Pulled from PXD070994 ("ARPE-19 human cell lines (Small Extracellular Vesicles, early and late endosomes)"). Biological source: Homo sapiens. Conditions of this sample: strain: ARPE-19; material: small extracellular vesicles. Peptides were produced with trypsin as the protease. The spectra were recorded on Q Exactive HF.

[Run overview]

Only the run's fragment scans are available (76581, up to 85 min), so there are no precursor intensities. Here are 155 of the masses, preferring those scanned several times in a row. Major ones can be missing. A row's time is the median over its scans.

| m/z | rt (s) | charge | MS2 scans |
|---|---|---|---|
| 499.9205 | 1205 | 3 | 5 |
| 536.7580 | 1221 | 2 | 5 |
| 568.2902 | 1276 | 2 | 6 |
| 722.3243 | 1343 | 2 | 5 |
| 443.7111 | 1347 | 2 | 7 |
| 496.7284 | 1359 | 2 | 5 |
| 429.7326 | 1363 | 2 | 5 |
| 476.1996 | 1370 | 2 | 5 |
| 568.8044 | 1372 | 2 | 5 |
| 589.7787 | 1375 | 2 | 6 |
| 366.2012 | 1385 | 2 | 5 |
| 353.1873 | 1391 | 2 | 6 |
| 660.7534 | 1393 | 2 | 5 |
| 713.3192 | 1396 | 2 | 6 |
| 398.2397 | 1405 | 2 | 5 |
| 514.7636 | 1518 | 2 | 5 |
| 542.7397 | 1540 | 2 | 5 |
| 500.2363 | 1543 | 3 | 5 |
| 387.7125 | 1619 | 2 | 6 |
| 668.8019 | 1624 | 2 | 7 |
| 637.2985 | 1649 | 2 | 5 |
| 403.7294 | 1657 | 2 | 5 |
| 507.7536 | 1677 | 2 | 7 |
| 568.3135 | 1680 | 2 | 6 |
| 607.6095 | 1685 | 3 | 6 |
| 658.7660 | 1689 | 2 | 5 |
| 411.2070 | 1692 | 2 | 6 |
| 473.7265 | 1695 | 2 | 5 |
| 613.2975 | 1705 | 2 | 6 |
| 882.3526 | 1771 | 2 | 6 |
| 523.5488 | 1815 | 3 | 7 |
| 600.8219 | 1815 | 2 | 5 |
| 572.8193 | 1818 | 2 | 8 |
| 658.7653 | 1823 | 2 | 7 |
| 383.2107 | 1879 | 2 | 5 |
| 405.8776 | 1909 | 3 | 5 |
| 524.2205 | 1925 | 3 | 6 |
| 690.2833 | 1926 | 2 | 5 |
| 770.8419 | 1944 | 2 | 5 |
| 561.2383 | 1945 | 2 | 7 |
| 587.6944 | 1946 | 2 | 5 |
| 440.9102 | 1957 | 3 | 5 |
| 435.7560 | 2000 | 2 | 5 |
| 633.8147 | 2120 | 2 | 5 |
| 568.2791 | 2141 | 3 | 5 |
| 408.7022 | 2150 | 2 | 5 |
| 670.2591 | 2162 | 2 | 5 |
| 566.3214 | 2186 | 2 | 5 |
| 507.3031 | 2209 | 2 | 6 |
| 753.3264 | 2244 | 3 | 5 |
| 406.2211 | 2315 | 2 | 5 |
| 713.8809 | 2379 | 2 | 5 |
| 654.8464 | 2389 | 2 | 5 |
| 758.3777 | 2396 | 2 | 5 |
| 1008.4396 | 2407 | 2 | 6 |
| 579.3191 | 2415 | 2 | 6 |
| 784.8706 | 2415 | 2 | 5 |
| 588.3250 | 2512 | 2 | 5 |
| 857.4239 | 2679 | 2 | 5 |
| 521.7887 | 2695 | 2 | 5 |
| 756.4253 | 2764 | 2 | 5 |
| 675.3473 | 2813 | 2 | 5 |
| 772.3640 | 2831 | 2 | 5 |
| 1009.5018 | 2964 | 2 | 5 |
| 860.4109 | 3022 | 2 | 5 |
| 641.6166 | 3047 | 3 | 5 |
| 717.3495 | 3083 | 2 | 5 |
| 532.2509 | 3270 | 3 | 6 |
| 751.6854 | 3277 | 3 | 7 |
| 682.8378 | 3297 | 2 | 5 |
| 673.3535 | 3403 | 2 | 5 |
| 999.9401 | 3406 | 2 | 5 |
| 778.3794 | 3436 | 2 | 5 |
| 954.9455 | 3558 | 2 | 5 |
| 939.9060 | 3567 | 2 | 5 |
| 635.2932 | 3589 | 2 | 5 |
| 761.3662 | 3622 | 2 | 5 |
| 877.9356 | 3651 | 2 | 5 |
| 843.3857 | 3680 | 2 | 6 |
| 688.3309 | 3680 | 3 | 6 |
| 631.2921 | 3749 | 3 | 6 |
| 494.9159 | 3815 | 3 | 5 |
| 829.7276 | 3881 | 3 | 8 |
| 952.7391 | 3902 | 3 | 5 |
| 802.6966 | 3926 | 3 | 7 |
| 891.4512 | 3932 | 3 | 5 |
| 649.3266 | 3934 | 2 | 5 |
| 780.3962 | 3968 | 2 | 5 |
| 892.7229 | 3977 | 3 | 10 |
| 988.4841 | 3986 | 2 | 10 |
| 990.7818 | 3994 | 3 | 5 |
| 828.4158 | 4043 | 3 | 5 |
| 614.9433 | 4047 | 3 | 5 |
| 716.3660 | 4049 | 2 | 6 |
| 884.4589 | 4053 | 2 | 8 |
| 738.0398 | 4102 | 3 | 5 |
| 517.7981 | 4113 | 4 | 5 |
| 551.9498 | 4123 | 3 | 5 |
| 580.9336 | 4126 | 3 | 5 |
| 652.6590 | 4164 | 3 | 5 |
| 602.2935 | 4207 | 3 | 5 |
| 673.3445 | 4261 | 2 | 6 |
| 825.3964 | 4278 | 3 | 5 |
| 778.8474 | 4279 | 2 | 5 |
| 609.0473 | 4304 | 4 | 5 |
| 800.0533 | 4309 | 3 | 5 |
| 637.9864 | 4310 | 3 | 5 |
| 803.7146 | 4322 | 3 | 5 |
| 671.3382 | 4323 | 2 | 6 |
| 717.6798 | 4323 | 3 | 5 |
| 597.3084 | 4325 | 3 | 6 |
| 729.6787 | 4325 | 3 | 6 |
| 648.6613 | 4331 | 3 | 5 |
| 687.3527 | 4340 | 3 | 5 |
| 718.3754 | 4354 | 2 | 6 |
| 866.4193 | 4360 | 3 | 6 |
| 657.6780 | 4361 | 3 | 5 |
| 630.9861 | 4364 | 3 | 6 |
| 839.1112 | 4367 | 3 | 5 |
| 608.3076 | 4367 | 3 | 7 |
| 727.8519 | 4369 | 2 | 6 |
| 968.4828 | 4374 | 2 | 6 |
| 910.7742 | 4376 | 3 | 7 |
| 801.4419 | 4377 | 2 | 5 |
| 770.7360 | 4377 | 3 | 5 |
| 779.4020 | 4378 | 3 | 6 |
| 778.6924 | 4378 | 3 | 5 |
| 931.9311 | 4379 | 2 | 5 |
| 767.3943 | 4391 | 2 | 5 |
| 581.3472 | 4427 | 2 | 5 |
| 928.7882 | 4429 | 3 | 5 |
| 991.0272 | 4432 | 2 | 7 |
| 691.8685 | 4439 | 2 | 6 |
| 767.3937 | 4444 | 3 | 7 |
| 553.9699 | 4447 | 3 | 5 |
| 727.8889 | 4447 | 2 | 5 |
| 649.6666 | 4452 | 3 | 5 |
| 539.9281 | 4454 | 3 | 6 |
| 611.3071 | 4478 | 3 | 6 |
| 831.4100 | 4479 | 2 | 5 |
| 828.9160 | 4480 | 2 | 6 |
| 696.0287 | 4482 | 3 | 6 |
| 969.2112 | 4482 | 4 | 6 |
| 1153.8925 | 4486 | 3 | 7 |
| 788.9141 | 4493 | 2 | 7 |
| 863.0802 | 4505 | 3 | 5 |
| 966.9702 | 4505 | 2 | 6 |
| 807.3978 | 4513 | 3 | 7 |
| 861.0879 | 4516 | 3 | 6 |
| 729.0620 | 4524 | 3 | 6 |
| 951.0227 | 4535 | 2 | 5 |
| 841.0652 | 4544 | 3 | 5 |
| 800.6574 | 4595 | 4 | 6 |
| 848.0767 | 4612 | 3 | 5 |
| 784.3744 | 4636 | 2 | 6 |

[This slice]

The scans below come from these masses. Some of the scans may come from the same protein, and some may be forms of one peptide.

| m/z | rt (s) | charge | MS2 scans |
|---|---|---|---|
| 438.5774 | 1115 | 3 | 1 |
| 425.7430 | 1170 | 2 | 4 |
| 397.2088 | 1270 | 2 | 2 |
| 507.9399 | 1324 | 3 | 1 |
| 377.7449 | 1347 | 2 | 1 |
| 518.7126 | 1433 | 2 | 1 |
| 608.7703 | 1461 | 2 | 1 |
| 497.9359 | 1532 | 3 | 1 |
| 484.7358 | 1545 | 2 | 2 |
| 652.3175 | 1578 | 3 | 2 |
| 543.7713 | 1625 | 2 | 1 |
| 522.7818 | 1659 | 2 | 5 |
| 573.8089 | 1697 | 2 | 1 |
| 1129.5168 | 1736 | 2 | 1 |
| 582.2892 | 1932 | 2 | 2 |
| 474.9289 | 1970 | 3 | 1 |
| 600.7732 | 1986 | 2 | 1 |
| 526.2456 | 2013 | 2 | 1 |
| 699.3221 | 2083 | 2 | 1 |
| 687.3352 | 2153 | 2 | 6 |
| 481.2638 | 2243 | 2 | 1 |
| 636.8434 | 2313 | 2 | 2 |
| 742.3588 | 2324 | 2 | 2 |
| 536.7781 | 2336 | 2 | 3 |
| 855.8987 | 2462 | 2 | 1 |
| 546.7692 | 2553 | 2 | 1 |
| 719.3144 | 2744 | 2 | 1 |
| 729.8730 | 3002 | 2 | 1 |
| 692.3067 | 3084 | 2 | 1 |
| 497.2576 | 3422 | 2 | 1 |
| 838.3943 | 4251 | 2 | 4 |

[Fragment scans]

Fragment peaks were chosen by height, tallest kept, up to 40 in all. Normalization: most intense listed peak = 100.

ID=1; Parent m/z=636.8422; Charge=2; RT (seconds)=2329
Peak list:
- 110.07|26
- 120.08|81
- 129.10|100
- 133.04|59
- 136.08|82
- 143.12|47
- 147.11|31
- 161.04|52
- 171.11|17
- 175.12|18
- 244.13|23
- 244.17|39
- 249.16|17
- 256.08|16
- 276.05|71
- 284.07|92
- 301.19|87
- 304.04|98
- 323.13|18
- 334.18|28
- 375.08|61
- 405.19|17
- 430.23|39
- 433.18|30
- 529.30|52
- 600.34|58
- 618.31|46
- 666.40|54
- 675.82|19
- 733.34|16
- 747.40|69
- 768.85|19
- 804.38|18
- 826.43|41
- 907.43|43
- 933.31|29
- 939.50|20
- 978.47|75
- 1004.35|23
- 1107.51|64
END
Explained peaks: 147.11 -> y1, 666.40 -> y6, 826.43 -> y7, 939.50 -> y8, 171.11 -> b2, 334.18 -> b3, 129.10 -> y1-H2O, 143.12 -> a2, 110.07 -> Imm-H, 133.04 -> Imm-C(cam), 136.08 -> Imm-Y
Peptide call: AVYLC[Carbamidomethyl]PLTAHK
Chance of being right: 85%
Not ruled out: something else - 15%

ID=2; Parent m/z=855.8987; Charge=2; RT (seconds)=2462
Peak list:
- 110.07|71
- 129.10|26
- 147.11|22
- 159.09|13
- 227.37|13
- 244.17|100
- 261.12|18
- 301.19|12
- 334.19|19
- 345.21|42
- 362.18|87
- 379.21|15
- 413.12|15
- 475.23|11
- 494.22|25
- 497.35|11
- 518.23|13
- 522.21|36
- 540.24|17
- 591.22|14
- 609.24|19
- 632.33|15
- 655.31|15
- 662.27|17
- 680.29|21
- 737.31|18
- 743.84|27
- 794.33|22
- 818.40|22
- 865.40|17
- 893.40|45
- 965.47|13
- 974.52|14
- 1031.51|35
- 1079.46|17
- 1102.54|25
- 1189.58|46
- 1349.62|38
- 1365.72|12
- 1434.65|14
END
Explained peaks: 147.11 -> y1, 522.21 -> y4, 680.29 -> y6, 737.31 -> y7, 794.33 -> y8, 129.10 -> y1-H2O, 662.27 -> y6-H2O, 1434.65 -> y14-H2O
Peptide call: KEGAKLEC[Carbamidomethyl]GGSAMEDK at M+1
Chance of being right: 75%
Not ruled out: something else - 25%

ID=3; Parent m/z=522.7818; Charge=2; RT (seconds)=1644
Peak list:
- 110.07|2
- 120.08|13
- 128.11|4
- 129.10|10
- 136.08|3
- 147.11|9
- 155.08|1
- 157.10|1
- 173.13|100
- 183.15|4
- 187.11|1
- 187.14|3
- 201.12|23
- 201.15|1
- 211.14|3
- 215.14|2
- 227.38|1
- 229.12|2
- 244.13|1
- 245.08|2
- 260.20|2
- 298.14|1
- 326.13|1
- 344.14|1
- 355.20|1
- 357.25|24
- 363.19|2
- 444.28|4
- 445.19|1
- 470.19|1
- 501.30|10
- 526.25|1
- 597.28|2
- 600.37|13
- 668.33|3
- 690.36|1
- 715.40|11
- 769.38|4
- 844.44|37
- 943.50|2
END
Explained peaks: 147.11 -> y1, 260.20 -> y2, 357.25 -> y3, 444.28 -> y4, 501.30 -> y5, 600.37 -> y6, 715.40 -> y7, 844.44 -> y8, 943.50 -> y9, 201.12 -> b2, 445.19 -> b4, 129.10 -> y1-H2O, 526.25 -> b5-H2O, 173.13 -> a2, 157.10 -> VG internal, 183.15 -> PL-CO internal, 211.14 -> PL internal, 229.12 -> VE internal, 244.13 -> VGS internal, 245.08 -> ED internal, 326.13 -> VED-H2O internal, 344.14 -> VED internal, 355.20 -> GSPL internal
Peptide call: TVEDVGSPLK
Chance of being right: 99%

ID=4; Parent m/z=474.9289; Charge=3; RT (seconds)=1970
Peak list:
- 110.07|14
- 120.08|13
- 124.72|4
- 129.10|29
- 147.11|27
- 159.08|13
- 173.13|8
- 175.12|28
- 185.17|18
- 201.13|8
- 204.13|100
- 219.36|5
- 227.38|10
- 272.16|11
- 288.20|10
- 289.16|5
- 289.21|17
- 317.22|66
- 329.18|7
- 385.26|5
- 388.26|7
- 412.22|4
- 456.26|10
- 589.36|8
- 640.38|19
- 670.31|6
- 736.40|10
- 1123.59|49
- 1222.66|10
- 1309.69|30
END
Explained peaks: 175.12 -> y1, 288.20 -> y2, 385.26 -> y3, 272.16 -> y5²⁺, 640.38 -> y6, 456.26 -> y8²⁺, 1123.59 -> y10, 1222.66 -> y11, 1309.69 -> y12, 201.13 -> b2, 173.13 -> a2
Peptide call: ISVPDRDPASPLR
Chance of being right: 99%

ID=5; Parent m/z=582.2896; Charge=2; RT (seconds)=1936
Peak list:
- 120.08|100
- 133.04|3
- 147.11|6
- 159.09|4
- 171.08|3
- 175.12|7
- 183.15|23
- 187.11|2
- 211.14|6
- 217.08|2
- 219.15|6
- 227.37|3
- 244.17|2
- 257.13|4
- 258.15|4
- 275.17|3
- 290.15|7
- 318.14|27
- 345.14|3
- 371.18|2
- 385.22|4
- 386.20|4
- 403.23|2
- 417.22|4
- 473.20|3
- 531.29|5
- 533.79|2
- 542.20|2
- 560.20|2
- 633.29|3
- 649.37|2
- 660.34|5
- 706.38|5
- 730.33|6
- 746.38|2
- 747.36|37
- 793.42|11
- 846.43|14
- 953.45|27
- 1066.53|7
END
Explained peaks: 147.11 -> y1, 275.17 -> y2, 403.23 -> y3, 531.29 -> y4, 660.34 -> y5, 747.36 -> y6, 846.43 -> y7, 171.08 -> b2, 318.14 -> b3, 417.22 -> b4, 633.29 -> b6, 258.15 -> y2-NH3, 385.22 -> y3-H2O, 386.20 -> y3-NH3, 730.33 -> y6-NH3, 290.15 -> a3, 187.11 -> VS internal, 217.08 -> SE internal, 257.13 -> QQ internal, 345.14 -> SEQ internal, 473.20 -> SEQQ internal, 120.08 -> Imm-F
Peptide call: [Formyl]-AAFVSEQQQK
Chance of being right: 85%
Not ruled out: something else - 15%

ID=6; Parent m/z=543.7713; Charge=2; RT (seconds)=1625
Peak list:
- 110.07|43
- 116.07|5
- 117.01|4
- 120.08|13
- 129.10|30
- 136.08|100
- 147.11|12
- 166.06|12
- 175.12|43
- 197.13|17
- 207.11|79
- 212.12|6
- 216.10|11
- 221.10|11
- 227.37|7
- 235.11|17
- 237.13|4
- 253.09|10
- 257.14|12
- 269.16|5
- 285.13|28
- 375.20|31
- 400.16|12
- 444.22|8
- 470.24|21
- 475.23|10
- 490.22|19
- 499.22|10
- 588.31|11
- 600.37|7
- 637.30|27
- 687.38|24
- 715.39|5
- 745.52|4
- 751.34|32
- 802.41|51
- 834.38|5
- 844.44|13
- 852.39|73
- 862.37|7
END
Explained peaks: 175.12 -> y1, 475.23 -> y4, 588.31 -> y5, 687.38 -> y6, 802.41 -> y7, 470.24 -> y8²⁺, 285.13 -> b2, 400.16 -> b3, 499.22 -> b4, 257.14 -> a2, 110.07 -> Imm-H, 120.08 -> Imm-F
Peptide call: FHDVLGNER
Chance of being right: 99%

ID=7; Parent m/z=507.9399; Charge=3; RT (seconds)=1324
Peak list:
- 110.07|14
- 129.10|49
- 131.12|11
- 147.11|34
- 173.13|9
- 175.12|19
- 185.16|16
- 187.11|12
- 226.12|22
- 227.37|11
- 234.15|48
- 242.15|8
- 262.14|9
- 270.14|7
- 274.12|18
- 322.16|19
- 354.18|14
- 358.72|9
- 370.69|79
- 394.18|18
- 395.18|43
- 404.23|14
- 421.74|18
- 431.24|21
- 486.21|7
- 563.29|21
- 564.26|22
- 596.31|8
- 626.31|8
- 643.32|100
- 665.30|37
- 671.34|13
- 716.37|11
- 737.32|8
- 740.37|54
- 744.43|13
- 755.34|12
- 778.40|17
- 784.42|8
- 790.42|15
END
Explained peaks: 175.12 -> y1, 404.23 -> y4, 564.26 -> y5, 665.30 -> y6, 778.40 -> y7, 744.43 -> b7, 274.12 -> y5-NH3²⁺
Peptide call: KAKSETVLTC[Carbamidomethyl]ATGR
Chance of being right: 90%

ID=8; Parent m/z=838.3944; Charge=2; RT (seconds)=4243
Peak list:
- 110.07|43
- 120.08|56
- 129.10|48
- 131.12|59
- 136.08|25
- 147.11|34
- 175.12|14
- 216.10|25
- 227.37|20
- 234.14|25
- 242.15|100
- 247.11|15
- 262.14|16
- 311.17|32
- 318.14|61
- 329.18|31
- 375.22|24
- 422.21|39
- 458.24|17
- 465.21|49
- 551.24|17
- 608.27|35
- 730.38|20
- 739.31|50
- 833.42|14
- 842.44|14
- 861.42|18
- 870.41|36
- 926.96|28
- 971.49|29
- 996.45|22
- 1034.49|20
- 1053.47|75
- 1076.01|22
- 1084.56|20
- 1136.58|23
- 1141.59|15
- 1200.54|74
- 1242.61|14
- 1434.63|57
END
Explained peaks: 147.11 -> y1, 422.21 -> y4, 551.24 -> y5, 608.27 -> y6, 739.31 -> y7, 996.45 -> y10, 1053.47 -> y11, 1200.54 -> y12, 1434.63 -> y14, 242.15 -> b2, 329.18 -> b3, 129.10 -> y1-H2O, 318.14 -> y3-NH3, 311.17 -> b3-H2O, 458.24 -> b4-H2O, 216.10 -> QS internal, 120.08 -> Imm-F
Peptide call: LQSFFGGTVMGESGMK
Chance of being right: 99%

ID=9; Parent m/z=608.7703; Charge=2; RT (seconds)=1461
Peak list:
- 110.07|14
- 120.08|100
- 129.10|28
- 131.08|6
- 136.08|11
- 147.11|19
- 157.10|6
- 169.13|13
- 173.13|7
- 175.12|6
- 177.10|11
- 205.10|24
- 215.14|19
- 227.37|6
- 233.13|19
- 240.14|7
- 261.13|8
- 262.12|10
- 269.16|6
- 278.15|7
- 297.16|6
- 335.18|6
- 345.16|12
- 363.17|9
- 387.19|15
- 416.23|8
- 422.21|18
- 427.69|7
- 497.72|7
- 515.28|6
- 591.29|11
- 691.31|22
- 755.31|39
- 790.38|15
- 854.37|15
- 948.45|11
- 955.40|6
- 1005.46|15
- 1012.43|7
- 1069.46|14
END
Explained peaks: 147.11 -> y1, 278.15 -> y2, 335.18 -> y3, 422.21 -> y4, 755.31 -> y7, 854.37 -> y8, 427.69 -> y8²⁺, 1012.43 -> y10, 1069.46 -> y11, 205.10 -> b2, 262.12 -> b3, 363.17 -> b4, 129.10 -> y1-H2O, 261.13 -> y2-NH3, 691.31 -> y7-CH4SO, 790.38 -> y8-CH4SO, 948.45 -> y10-CH4SO, 497.72 -> y10-H2O²⁺, 1005.46 -> y11-CH4SO, 345.16 -> b4-H2O, 177.10 -> a2, 120.08 -> Imm-F
Peptide call: FGGTVM[Oxidation]GESGMK
Chance of being right: 99%

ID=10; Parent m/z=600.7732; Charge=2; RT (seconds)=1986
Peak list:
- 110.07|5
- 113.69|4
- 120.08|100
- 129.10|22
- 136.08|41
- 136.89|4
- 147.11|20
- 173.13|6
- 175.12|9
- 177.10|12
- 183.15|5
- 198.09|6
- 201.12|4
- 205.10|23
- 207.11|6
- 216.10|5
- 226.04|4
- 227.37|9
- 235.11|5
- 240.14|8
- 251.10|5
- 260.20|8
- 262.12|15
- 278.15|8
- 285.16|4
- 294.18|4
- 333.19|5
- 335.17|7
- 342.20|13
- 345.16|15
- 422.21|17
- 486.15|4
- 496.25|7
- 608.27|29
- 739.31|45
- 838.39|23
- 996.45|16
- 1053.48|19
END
Against scan 9, the neutral mass is about 15.99 Da lighter. The peaks in common include scan 9's b2, b3, y1, y2, y3 and y4. Shifted by that mass: scan 9's y7 to 739.31, y8 to 838.39, y10 to 996.45, y11 to 1053.48.
Explained peaks: 147.11 -> y1, 278.15 -> y2, 335.17 -> y3, 422.21 -> y4, 608.27 -> y6, 739.31 -> y7, 838.39 -> y8, 996.45 -> y10, 1053.48 -> y11, 205.10 -> b2, 262.12 -> b3, 129.10 -> y1-H2O, 345.16 -> b4-H2O, 177.10 -> a2, 173.13 -> TV-CO internal, 198.09 -> GGT-H2O internal, 201.12 -> TV internal, 216.10 -> GGT internal, 120.08 -> Imm-F
Peptide call: FGGTVMGESGMK
Chance of being right: 99%

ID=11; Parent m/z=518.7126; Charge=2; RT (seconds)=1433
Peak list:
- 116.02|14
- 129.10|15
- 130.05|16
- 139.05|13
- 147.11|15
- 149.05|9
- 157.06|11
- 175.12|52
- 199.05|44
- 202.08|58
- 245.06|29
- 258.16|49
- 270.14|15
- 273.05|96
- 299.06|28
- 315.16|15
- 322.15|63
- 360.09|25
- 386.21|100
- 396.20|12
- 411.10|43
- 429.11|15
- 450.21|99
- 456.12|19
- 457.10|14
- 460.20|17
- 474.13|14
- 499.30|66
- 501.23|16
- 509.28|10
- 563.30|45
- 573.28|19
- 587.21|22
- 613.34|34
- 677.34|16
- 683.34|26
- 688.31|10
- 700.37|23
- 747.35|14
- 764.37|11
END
Explained peaks: 175.12 -> y1, 322.15 -> y2, 450.21 -> y3, 563.30 -> y4, 677.34 -> y5, 764.37 -> y6, 273.05 -> b2, 360.09 -> b3, 474.13 -> b4, 587.21 -> b5, 258.16 -> y2-CH4SO, 386.21 -> y3-CH4SO, 499.30 -> y4-CH4SO, 613.34 -> y5-CH4SO, 700.37 -> y6-CH4SO, 456.12 -> b4-H2O, 457.10 -> b4-NH3, 116.02 -> a1, 245.06 -> a2, 202.08 -> SN internal
Peptide call: C[Pyro-carbamidomethyl]ESNLQM[Oxidation]R
Chance of being right: 75%
Not ruled out: something else - 25%

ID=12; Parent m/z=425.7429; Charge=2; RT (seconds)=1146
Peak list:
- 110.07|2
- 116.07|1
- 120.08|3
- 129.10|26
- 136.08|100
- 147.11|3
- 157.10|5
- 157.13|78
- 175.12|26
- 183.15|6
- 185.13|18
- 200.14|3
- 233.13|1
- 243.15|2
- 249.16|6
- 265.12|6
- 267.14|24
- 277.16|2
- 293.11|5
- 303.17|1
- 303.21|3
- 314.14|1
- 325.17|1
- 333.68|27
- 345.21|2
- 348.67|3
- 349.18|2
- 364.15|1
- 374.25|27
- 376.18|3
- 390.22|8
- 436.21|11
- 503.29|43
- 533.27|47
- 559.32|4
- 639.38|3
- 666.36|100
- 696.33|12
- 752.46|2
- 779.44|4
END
Explained peaks: 175.12 -> y1, 303.21 -> y2, 374.25 -> y3, 503.29 -> y4, 666.36 -> y5, 333.68 -> y5²⁺, 779.44 -> y6, 390.22 -> y6²⁺, 185.13 -> b2, 243.15 -> y4-H2O²⁺, 325.17 -> y5-NH3²⁺, 157.13 -> a2, 200.14 -> AK internal, 249.16 -> LY-CO internal, 265.12 -> YE-CO internal, 277.16 -> LY internal, 293.11 -> YE internal, 364.15 -> YEA internal, 136.08 -> Imm-Y
Peptide call: ALYEAKR
Chance of being right: 99%

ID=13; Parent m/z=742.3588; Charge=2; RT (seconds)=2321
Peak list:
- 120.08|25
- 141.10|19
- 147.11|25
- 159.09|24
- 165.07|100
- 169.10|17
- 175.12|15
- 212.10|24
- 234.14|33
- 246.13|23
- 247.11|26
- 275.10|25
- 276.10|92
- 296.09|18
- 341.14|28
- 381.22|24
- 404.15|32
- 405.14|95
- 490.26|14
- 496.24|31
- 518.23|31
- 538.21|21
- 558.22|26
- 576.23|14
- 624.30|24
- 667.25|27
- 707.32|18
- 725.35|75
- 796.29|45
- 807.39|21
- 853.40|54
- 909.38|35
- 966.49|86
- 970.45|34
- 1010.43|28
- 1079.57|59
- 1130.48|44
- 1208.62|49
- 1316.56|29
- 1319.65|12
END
Explained peaks: 147.11 -> y1, 234.14 -> y2, 496.24 -> y4, 624.30 -> y5, 725.35 -> y6, 853.40 -> y7, 966.49 -> y8, 1079.57 -> y9, 1208.62 -> y10, 276.10 -> b2, 405.14 -> b3, 518.23 -> b4, 1319.65 -> y11-NH3, 212.10 -> b2-CH4SO, 341.14 -> b3-CH4SO, 120.08 -> Imm-F
Peptide call: M[Oxidation]QELLQTQDFSK
Chance of being right: 99%

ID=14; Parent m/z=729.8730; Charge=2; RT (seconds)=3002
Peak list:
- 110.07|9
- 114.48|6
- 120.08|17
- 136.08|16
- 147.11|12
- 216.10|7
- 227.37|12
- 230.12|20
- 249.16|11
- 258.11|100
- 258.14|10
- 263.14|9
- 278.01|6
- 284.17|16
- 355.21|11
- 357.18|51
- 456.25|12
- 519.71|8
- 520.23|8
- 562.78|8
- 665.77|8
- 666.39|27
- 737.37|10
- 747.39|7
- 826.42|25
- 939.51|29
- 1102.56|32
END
Relative to scan 1, this peptide measures about 186.06 Da heavier. Recurring here: scan 1's y1, y6, y7 and y8. Moved by the same mass: scan 1's b2 to 357.18 (b4 here).
Explained peaks: 147.11 -> y1, 284.17 -> y2, 355.21 -> y3, 456.25 -> y4, 666.39 -> y6, 826.42 -> y7, 939.51 -> y8, 258.11 -> b3, 357.18 -> b4, 230.12 -> a3, 263.14 -> VY internal, 110.07 -> Imm-H, 136.08 -> Imm-Y
Peptide call: [Formyl]-TGAVYLC[Carbamidomethyl]PLTAHK
Chance of being right: 90%

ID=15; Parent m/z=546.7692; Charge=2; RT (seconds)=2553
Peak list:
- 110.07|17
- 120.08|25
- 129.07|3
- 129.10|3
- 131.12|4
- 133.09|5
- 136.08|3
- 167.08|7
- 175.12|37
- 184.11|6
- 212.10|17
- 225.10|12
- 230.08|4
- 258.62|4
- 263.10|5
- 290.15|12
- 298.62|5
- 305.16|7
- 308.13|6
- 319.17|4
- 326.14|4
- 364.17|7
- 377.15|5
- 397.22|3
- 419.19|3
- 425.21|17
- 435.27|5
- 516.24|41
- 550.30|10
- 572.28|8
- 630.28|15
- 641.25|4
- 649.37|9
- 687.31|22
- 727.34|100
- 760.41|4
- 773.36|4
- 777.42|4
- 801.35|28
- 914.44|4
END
Explained peaks: 175.12 -> y1, 435.27 -> y3, 550.30 -> y4, 649.37 -> y5, 777.42 -> y6, 305.16 -> y2-NH3, 760.41 -> y6-NH3, 641.25 -> b6-NH3, 120.08 -> Imm-F
Peptide call: EDAQVDLFR
Chance of being right: 99%
Probably mixed in: HSTVFDNLPNPEDR, 3+, precursor 547.59. Ions: 225.10 -> b2, 290.15 -> y2, 326.14 -> b3, 419.19 -> y3, 425.21 -> b4, 516.24 -> y4, 572.28 -> b5, 630.28 -> y5, 687.31 -> b6, 727.34 -> y6, 801.35 -> b7, 914.44 -> b8

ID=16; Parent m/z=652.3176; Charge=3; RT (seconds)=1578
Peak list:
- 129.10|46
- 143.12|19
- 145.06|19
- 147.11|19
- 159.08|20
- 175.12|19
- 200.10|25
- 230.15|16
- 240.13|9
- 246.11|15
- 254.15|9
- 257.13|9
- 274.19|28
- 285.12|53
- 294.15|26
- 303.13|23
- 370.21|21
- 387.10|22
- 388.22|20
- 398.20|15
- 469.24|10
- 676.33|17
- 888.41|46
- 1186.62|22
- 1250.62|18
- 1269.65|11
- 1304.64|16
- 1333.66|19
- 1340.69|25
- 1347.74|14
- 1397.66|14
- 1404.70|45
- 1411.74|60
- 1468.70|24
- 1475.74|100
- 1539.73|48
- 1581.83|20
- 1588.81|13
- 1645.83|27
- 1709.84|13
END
Explained peaks: 147.11 -> y1, 294.15 -> y2, 1397.66 -> y11, 1468.70 -> y12, 1539.73 -> y13, 1709.84 -> y15, 145.06 -> b2, 246.11 -> b3, 303.13 -> b4, 129.10 -> y1-H2O, 230.15 -> y2-CH4SO, 1333.66 -> y11-CH4SO, 1404.70 -> y12-CH4SO, 1475.74 -> y13-CH4SO, 1588.81 -> y14-CH4SO, 1645.83 -> y15-CH4SO, 285.12 -> b4-H2O, 398.20 -> b5-H2O, 469.24 -> b6-H2O
Peptide call: SGTGIAAMSVM[Dioxidation]RPEQIM[Oxidation]K
Chance of being right: 30%
Not ruled out: SGTGIAAM[Dioxidation]SVMRPEQIM[Oxidation]K - 10%; something else - 60%

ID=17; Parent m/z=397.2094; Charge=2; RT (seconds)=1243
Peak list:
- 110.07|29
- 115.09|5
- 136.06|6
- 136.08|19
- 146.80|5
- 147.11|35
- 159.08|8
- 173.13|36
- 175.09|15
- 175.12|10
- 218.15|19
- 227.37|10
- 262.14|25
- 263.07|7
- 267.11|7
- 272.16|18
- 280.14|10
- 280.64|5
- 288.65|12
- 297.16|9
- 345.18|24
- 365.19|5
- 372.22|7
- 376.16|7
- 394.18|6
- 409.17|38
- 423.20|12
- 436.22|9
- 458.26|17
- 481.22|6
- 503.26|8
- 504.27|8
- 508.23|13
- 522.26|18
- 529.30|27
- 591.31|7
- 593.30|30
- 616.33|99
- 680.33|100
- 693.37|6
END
Explained peaks: 147.11 -> y1, 262.14 -> y2, 409.17 -> y3, 522.26 -> y4, 593.30 -> y5, 680.33 -> y6, 272.16 -> b3, 345.18 -> y3-CH4SO, 458.26 -> y4-CH4SO, 529.30 -> y5-CH4SO, 616.33 -> y6-CH4SO, 173.13 -> a2, 159.08 -> SA internal, 263.07 -> M[Oxidation]D internal, 376.16 -> LM[Oxidation]D internal
Peptide call: ISALM[Oxidation]DK
Chance of being right: 99%

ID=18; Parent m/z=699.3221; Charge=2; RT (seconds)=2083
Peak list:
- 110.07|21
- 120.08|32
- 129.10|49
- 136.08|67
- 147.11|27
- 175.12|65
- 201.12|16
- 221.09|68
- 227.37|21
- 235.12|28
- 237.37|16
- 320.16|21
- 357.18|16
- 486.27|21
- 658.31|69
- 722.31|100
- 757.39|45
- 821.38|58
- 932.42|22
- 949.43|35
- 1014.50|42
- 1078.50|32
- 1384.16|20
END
Explained peaks: 175.12 -> y1, 722.31 -> y6, 821.38 -> y7, 949.43 -> y8, 221.09 -> b2, 320.16 -> b3, 486.27 -> y4-CH4SO, 932.42 -> y8-NH3, 658.31 -> b6-H2O, 357.18 -> VEQ internal, 136.08 -> Imm-Y
Peptide call: YGVEQVGDM[Oxidation]IDR
Chance of being right: 99%

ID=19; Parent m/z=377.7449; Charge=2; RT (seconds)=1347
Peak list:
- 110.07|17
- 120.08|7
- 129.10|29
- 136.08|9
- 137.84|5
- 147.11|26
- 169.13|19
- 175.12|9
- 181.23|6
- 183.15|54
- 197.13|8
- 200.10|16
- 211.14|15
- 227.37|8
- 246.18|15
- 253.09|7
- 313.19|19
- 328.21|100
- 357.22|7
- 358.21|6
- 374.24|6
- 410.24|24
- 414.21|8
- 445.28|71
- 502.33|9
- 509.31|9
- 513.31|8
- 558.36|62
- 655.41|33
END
Explained peaks: 147.11 -> y1, 246.18 -> y2, 374.24 -> y3, 445.28 -> y4, 558.36 -> y5, 655.41 -> y6, 328.21 -> y6²⁺, 197.13 -> b2, 509.31 -> b5, 129.10 -> y1-H2O, 357.22 -> y3-NH3, 169.13 -> a2, 183.15 -> PI-CO internal, 200.10 -> AQ internal, 211.14 -> PI internal, 313.19 -> IAQ internal, 410.24 -> PIAQ internal
Peptide call: VPIAQVK
Chance of being right: 99%

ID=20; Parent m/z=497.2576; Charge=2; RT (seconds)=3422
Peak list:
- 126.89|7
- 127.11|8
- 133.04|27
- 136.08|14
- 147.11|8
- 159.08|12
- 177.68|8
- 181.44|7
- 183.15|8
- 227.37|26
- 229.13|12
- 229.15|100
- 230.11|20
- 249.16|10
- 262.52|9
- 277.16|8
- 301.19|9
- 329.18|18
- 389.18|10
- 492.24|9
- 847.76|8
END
Explained peaks: 229.15 -> y2, 389.18 -> y3, 159.08 -> b2, 230.11 -> b3, 329.18 -> b4, 492.24 -> b5, 301.19 -> a4, 133.04 -> Imm-C(cam), 136.08 -> Imm-Y
Peptide call: TGAVYLC[Carbamidomethyl]PL
Chance of being right: 99%

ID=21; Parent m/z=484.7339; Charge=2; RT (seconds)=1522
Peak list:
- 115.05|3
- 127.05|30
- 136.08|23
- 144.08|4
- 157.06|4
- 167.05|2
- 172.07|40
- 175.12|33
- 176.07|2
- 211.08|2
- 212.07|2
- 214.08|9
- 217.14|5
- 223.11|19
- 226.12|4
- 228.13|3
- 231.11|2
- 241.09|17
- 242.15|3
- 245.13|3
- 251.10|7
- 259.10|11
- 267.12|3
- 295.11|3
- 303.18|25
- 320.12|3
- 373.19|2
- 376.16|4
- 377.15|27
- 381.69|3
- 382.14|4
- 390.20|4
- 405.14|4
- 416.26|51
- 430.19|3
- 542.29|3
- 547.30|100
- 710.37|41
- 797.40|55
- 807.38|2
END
Explained peaks: 175.12 -> y1, 303.18 -> y2, 416.26 -> y3, 547.30 -> y4, 710.37 -> y5, 797.40 -> y6, 172.07 -> b2, 259.10 -> b3, 390.20 -> y6-H2O²⁺, 241.09 -> b3-H2O, 405.14 -> b4-NH3, 144.08 -> a2, 231.11 -> a3, 217.14 -> MI-CO internal, 223.11 -> SY-CO internal, 242.15 -> IQ internal, 245.13 -> MI internal, 251.10 -> SY internal, 267.12 -> YM-CO internal, 295.11 -> YM internal, 373.19 -> MIQ internal, 382.14 -> SYM internal, 136.08 -> Imm-Y
Peptide call: GNSYMIQR
Chance of being right: 99%

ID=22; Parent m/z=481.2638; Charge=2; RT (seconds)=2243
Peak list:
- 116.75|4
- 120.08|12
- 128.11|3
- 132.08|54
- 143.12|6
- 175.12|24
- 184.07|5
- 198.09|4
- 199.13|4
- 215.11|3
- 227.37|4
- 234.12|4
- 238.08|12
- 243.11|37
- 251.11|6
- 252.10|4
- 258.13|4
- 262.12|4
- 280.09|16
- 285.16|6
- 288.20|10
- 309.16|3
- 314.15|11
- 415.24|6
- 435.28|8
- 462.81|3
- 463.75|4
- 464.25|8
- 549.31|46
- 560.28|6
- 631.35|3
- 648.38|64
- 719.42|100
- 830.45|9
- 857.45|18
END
Explained peaks: 175.12 -> y1, 288.20 -> y2, 549.31 -> y4, 648.38 -> y5, 719.42 -> y6, 243.11 -> b2, 314.15 -> b3, 631.35 -> y5-NH3, 830.45 -> y7-NH3, 215.11 -> a2, 234.12 -> NF-CO internal, 262.12 -> NF internal, 285.16 -> AVN internal, 120.08 -> Imm-F
Peptide call: NQAVNFLR
Chance of being right: 99%

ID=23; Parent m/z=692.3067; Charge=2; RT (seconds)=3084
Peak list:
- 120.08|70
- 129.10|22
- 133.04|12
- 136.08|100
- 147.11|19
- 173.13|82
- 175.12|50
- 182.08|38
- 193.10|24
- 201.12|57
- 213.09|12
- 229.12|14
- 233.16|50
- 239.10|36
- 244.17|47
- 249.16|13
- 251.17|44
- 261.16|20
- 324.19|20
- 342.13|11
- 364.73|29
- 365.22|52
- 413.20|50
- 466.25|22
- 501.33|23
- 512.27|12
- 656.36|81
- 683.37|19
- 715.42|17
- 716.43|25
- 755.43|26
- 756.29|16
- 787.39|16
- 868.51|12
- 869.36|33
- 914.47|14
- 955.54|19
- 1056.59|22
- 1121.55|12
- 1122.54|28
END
Explained peaks: 182.08 -> y1, 239.10 -> y2, 213.09 -> b2, 342.13 -> b3, 756.29 -> b7, 869.36 -> b8, 136.08 -> Imm-Y
Peptide call: DPEDQGNLYIGY
Chance of being right: 90%

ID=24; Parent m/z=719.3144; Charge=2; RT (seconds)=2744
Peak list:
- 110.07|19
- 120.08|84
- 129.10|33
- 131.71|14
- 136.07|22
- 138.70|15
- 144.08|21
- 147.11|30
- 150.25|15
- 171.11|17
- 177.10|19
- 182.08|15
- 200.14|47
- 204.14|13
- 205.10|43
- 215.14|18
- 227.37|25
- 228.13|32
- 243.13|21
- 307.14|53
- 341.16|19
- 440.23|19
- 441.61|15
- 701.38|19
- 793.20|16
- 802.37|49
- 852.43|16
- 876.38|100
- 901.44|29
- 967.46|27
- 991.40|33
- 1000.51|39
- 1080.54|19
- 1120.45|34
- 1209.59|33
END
Explained peaks: 147.11 -> y1, 307.14 -> y2, 876.38 -> y7, 991.40 -> y8, 1120.45 -> y9, 205.10 -> b2, 129.10 -> y1-H2O, 177.10 -> a2, 120.08 -> Imm-F
Peptide call: FGLEDPEDDIC[Carbamidomethyl]K
Chance of being right: 99%

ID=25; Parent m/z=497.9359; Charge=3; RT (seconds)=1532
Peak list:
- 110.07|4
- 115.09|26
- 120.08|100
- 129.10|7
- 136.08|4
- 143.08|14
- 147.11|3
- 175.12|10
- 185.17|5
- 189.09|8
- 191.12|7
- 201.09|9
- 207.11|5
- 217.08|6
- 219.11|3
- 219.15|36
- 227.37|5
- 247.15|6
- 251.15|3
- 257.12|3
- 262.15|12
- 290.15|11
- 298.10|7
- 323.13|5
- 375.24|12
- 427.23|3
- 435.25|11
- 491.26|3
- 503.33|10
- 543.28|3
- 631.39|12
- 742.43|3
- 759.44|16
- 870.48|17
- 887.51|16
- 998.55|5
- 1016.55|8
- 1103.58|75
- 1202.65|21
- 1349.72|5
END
Explained peaks: 175.12 -> y1, 262.15 -> y2, 375.24 -> y3, 503.33 -> y4, 631.39 -> y5, 759.44 -> y6, 887.51 -> y7, 1016.55 -> y8, 1103.58 -> y9, 1202.65 -> y10, 1349.72 -> y11, 143.08 -> b2, 290.15 -> b3, 870.48 -> y7-NH3, 435.25 -> y7-H2O²⁺, 998.55 -> y8-H2O, 543.28 -> y9-H2O²⁺, 115.09 -> a2, 189.09 -> SE-CO internal, 191.12 -> AF-CO internal, 217.08 -> SE internal, 219.11 -> AF internal, 219.15 -> FV-CO internal, 247.15 -> FV internal, 257.12 -> QQ internal, 120.08 -> Imm-F
Peptide call: AAFVSEQQQKLSR
Chance of being right: 99%

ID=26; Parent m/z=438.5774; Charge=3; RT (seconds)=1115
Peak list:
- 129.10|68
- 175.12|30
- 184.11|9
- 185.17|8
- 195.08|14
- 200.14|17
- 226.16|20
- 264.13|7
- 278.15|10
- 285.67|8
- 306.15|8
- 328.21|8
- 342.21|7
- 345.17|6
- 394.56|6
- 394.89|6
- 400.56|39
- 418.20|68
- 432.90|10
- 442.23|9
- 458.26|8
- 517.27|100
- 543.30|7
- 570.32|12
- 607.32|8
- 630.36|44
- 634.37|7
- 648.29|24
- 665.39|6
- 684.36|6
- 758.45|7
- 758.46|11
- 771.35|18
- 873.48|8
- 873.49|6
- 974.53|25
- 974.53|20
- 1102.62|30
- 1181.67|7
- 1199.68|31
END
Explained peaks: 175.12 -> y1, 418.20 -> y3, 517.27 -> y4, 630.36 -> y5, 758.45 -> y6, 873.48 -> y7, 974.53 -> y8, 1102.62 -> y9, 1199.68 -> y10, 400.56 -> y10³⁺, 684.36 -> b6, 543.30 -> y9-NH3²⁺, 1181.67 -> y10-H2O, 195.08 -> b2-NH3, 184.11 -> a2, 432.90 -> parent-NH3³⁺, 226.16 -> PK internal, 345.17 -> KTD internal, 442.23 -> PKTD internal, 458.26 -> TDKL internal, 570.32 -> PKTDK internal
Peptide call: NPKTDKLVNER
Chance of being right: 99%

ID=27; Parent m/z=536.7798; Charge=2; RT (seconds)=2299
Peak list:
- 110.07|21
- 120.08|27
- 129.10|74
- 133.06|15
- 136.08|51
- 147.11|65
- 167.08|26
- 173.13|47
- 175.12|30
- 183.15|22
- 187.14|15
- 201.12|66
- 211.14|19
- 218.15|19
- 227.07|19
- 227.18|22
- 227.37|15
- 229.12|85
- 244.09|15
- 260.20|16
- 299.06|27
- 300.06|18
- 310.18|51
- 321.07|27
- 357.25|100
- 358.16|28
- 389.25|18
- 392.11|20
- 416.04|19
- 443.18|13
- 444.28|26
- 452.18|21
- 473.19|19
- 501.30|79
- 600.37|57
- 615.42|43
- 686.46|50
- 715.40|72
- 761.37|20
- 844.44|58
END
Compared with scan 3, this peptide measures about 28.00 Da heavier. Shared peaks include that scan's y1, y2, y3, y4, y5, y6, y7 and y8. Moved by the same mass: that scan's b2 to 229.12, b4 to 473.19.
Explained peaks: 147.11 -> y1, 260.20 -> y2, 357.25 -> y3, 444.28 -> y4, 501.30 -> y5, 600.37 -> y6, 715.40 -> y7, 844.44 -> y8, 229.12 -> b2, 358.16 -> b3, 473.19 -> b4, 129.10 -> y1-H2O, 201.12 -> a2, 183.15 -> PL-CO internal, 211.14 -> PL internal
Peptide call: [Formyl]-TVEDVGSPLK
Chance of being right: 80%
Not ruled out: T[Formyl]VEDVGSPLK - 10%

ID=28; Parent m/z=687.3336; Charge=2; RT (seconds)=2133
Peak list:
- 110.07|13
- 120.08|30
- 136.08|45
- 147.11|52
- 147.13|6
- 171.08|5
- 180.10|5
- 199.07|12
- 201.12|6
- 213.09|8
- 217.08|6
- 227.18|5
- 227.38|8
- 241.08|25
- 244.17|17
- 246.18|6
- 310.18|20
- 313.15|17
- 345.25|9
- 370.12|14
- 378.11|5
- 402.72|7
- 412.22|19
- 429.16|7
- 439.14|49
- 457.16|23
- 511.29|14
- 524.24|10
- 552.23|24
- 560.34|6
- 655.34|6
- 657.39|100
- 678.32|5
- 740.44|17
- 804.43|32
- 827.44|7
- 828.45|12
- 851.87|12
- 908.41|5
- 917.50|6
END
Explained peaks: 147.11 -> y1, 246.18 -> y2, 345.25 -> y3, 560.34 -> y5, 657.39 -> y6, 804.43 -> y7, 402.72 -> y7²⁺, 917.50 -> y8, 241.08 -> b2, 370.12 -> b3, 457.16 -> b4, 439.14 -> b4-H2O, 552.23 -> b5-H2O, 213.09 -> a2, 429.16 -> a4, 655.34 -> parent-CH4SO²⁺, 678.32 -> parent-H2O²⁺, 199.07 -> ES-H2O internal, 201.12 -> SL internal, 217.08 -> ES internal, 313.15 -> PSQ internal, 412.22 -> PSQV internal, 511.29 -> PSQVV internal
Peptide call: [Gln->pyro-Glu]-QEESLM[Oxidation]PSQVVK
Chance of being right: 99%

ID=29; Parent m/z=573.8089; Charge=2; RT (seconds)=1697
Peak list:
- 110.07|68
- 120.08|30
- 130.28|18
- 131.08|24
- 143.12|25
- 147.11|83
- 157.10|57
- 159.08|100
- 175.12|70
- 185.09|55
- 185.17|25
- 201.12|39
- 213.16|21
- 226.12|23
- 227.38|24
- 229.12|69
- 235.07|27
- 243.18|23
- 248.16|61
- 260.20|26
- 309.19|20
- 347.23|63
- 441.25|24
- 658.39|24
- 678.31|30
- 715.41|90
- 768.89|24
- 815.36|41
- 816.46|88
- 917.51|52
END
Explained peaks: 175.12 -> y1, 658.39 -> y5, 715.41 -> y6, 816.46 -> y7, 917.51 -> y8, 159.08 -> b2, 131.08 -> a2
Peptide call: TGATTGELLQR
Chance of being right: 99%

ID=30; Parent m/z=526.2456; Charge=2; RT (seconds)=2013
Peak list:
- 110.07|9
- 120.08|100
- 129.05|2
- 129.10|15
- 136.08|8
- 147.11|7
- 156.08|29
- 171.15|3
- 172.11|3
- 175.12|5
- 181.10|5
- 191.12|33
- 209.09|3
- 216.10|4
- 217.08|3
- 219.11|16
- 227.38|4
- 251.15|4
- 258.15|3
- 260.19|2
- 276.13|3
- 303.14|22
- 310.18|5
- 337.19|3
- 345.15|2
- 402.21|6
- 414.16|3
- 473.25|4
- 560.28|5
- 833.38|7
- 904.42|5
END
Explained peaks: 156.08 -> y1, 303.14 -> y2, 402.21 -> y3, 473.25 -> y4, 560.28 -> y5, 833.38 -> y8, 904.42 -> y9, 219.11 -> b2, 276.13 -> b3, 191.12 -> a2, 216.10 -> AGS internal, 217.08 -> SE internal, 258.15 -> SAV internal, 110.07 -> Imm-H, 120.08 -> Imm-F
Peptide call: FAGSESAVFH
Chance of being right: 99%

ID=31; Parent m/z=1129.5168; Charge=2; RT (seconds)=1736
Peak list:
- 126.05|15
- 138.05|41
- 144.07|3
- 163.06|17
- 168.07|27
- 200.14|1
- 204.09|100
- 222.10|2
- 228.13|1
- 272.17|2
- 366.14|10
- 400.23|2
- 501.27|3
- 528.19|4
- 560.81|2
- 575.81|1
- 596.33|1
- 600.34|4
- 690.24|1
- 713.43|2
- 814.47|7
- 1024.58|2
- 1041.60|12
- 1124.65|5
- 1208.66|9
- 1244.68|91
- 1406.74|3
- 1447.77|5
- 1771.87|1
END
Explained peaks: 272.17 -> y2, 400.23 -> y4, 501.27 -> y5, 600.34 -> y6, 713.43 -> y7, 814.47 -> y8, 228.13 -> b2, 200.14 -> a2, 138.05 -> oxonium HexNAc fragment, 144.07 -> oxonium HexNAc fragment, 168.07 -> oxonium HexNAc-2H2O, 204.09 -> oxonium HexNAc, 366.14 -> oxonium HexHexNAc, 528.19 -> oxonium Hex2HexNAc, 1041.60 -> Y0, 1244.68 -> Y1, 1447.77 -> Y2, 1771.87 -> Y4
Peptide call: N[Glycan:HexNAc2Hex5]ITIVTGAPR
Chance of being right: 90%

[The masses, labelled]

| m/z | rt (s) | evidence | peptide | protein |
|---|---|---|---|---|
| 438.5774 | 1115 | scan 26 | NPKTDKLVNER | ATP1A1 |
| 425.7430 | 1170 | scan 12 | ALYEAKR | ITGA3 |
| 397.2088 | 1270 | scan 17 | ISALM[Oxidation]DK | CHMP1B |
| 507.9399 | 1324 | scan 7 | KAKSETVLTC[Carbamidomethyl]ATGR | ITGA3 |
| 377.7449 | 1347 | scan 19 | VPIAQVK | GPNMB |
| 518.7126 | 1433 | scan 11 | C[Pyro-carbamidomethyl]ESNLQM[Oxidation]R (uncertain) | ITGA3, if the peptide is right |
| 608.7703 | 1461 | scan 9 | FGGTVM[Oxidation]GESGMK | ITGA3 |
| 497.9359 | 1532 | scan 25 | AAFVSEQQQKLSR | ITGA3 |
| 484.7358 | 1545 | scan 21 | GNSYMIQR | ITGA3 |
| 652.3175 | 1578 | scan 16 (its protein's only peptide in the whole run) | SGTGIAAMSVM[Dioxidation]RPEQIM[Oxidation]K (only a guess) | ATP6V0C, if the peptide is right (rests on one peptide) |
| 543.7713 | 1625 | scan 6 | FHDVLGNER | GPNMB |
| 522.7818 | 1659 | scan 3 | TVEDVGSPLK | ITGA3 |
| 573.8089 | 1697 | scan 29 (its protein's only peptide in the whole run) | TGATTGELLQR | EDN2 (rests on one peptide) |
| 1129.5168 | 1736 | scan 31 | N[Glycan:HexNAc2Hex5]ITIVTGAPR | ITGA3 |
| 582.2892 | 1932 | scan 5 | [Formyl]-AAFVSEQQQK | ITGA3 |
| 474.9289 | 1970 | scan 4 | ISVPDRDPASPLR | GPNMB |
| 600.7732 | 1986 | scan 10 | FGGTVMGESGMK | ITGA3 |
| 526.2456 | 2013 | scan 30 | FAGSESAVFH | ITGA3 |
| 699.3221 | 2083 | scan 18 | YGVEQVGDM[Oxidation]IDR | EXOC7 |
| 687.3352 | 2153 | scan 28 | [Gln->pyro-Glu]-QEESLM[Oxidation]PSQVVK | EHD1 |
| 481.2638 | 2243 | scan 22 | NQAVNFLR | CHMP1B |
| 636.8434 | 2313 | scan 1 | AVYLC[Carbamidomethyl]PLTAHK | ITGA3 |
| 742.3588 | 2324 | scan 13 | M[Oxidation]QELLQTQDFSK | EHD1 |
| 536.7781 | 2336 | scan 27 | [Formyl]-TVEDVGSPLK (site uncertain) | ITGA3 |
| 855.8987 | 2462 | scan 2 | KEGAKLEC[Carbamidomethyl]GGSAMEDK at M+1 (uncertain) | ALDH1A3, if the peptide is right |
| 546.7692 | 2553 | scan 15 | EDAQVDLFR | ABCC1 |
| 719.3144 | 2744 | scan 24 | FGLEDPEDDIC[Carbamidomethyl]K | PDGFC |
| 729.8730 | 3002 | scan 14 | [Formyl]-TGAVYLC[Carbamidomethyl]PLTAHK | ITGA3 |
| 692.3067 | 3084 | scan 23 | DPEDQGNLYIGY | ITGA3 |
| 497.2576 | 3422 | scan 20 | TGAVYLC[Carbamidomethyl]PL | ITGA3 |
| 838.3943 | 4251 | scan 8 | LQSFFGGTVMGESGMK | ITGA3 |

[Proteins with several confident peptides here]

- Scans 1, 3, 5, 7, 8, 9, 10, 12, 14, 20, 21, 23, 25, 27, 30 and 31: 14 peptides of Integrin alpha-3 (ITGA3, P26006). These scans cover residues 88-100, 222-229, 241-252, 265-274, 531-540, 629-641, 771-796, 895-908 and 1026-1032 of its 1051 residues. Scan 11 may belong here too.
- Scans 4, 6 and 19: 3 peptides of Transmembrane glycoprotein NMB (GPNMB, Q14956). These scans cover residues 25-33, 221-227 and 483-495 of its 572 residues.
- Scans 13 and 28: 2 peptides of EH domain-containing protein 1 (EHD1, Q9H4M9). These scans cover residues 359-370 and 399-410 of its 534 residues.
- Scans 17 and 22: 2 peptides of Charged multivesicular body protein 1b (CHMP1B, Q7LBR1). These scans cover residues 60-67 and 111-117 of its 199 residues.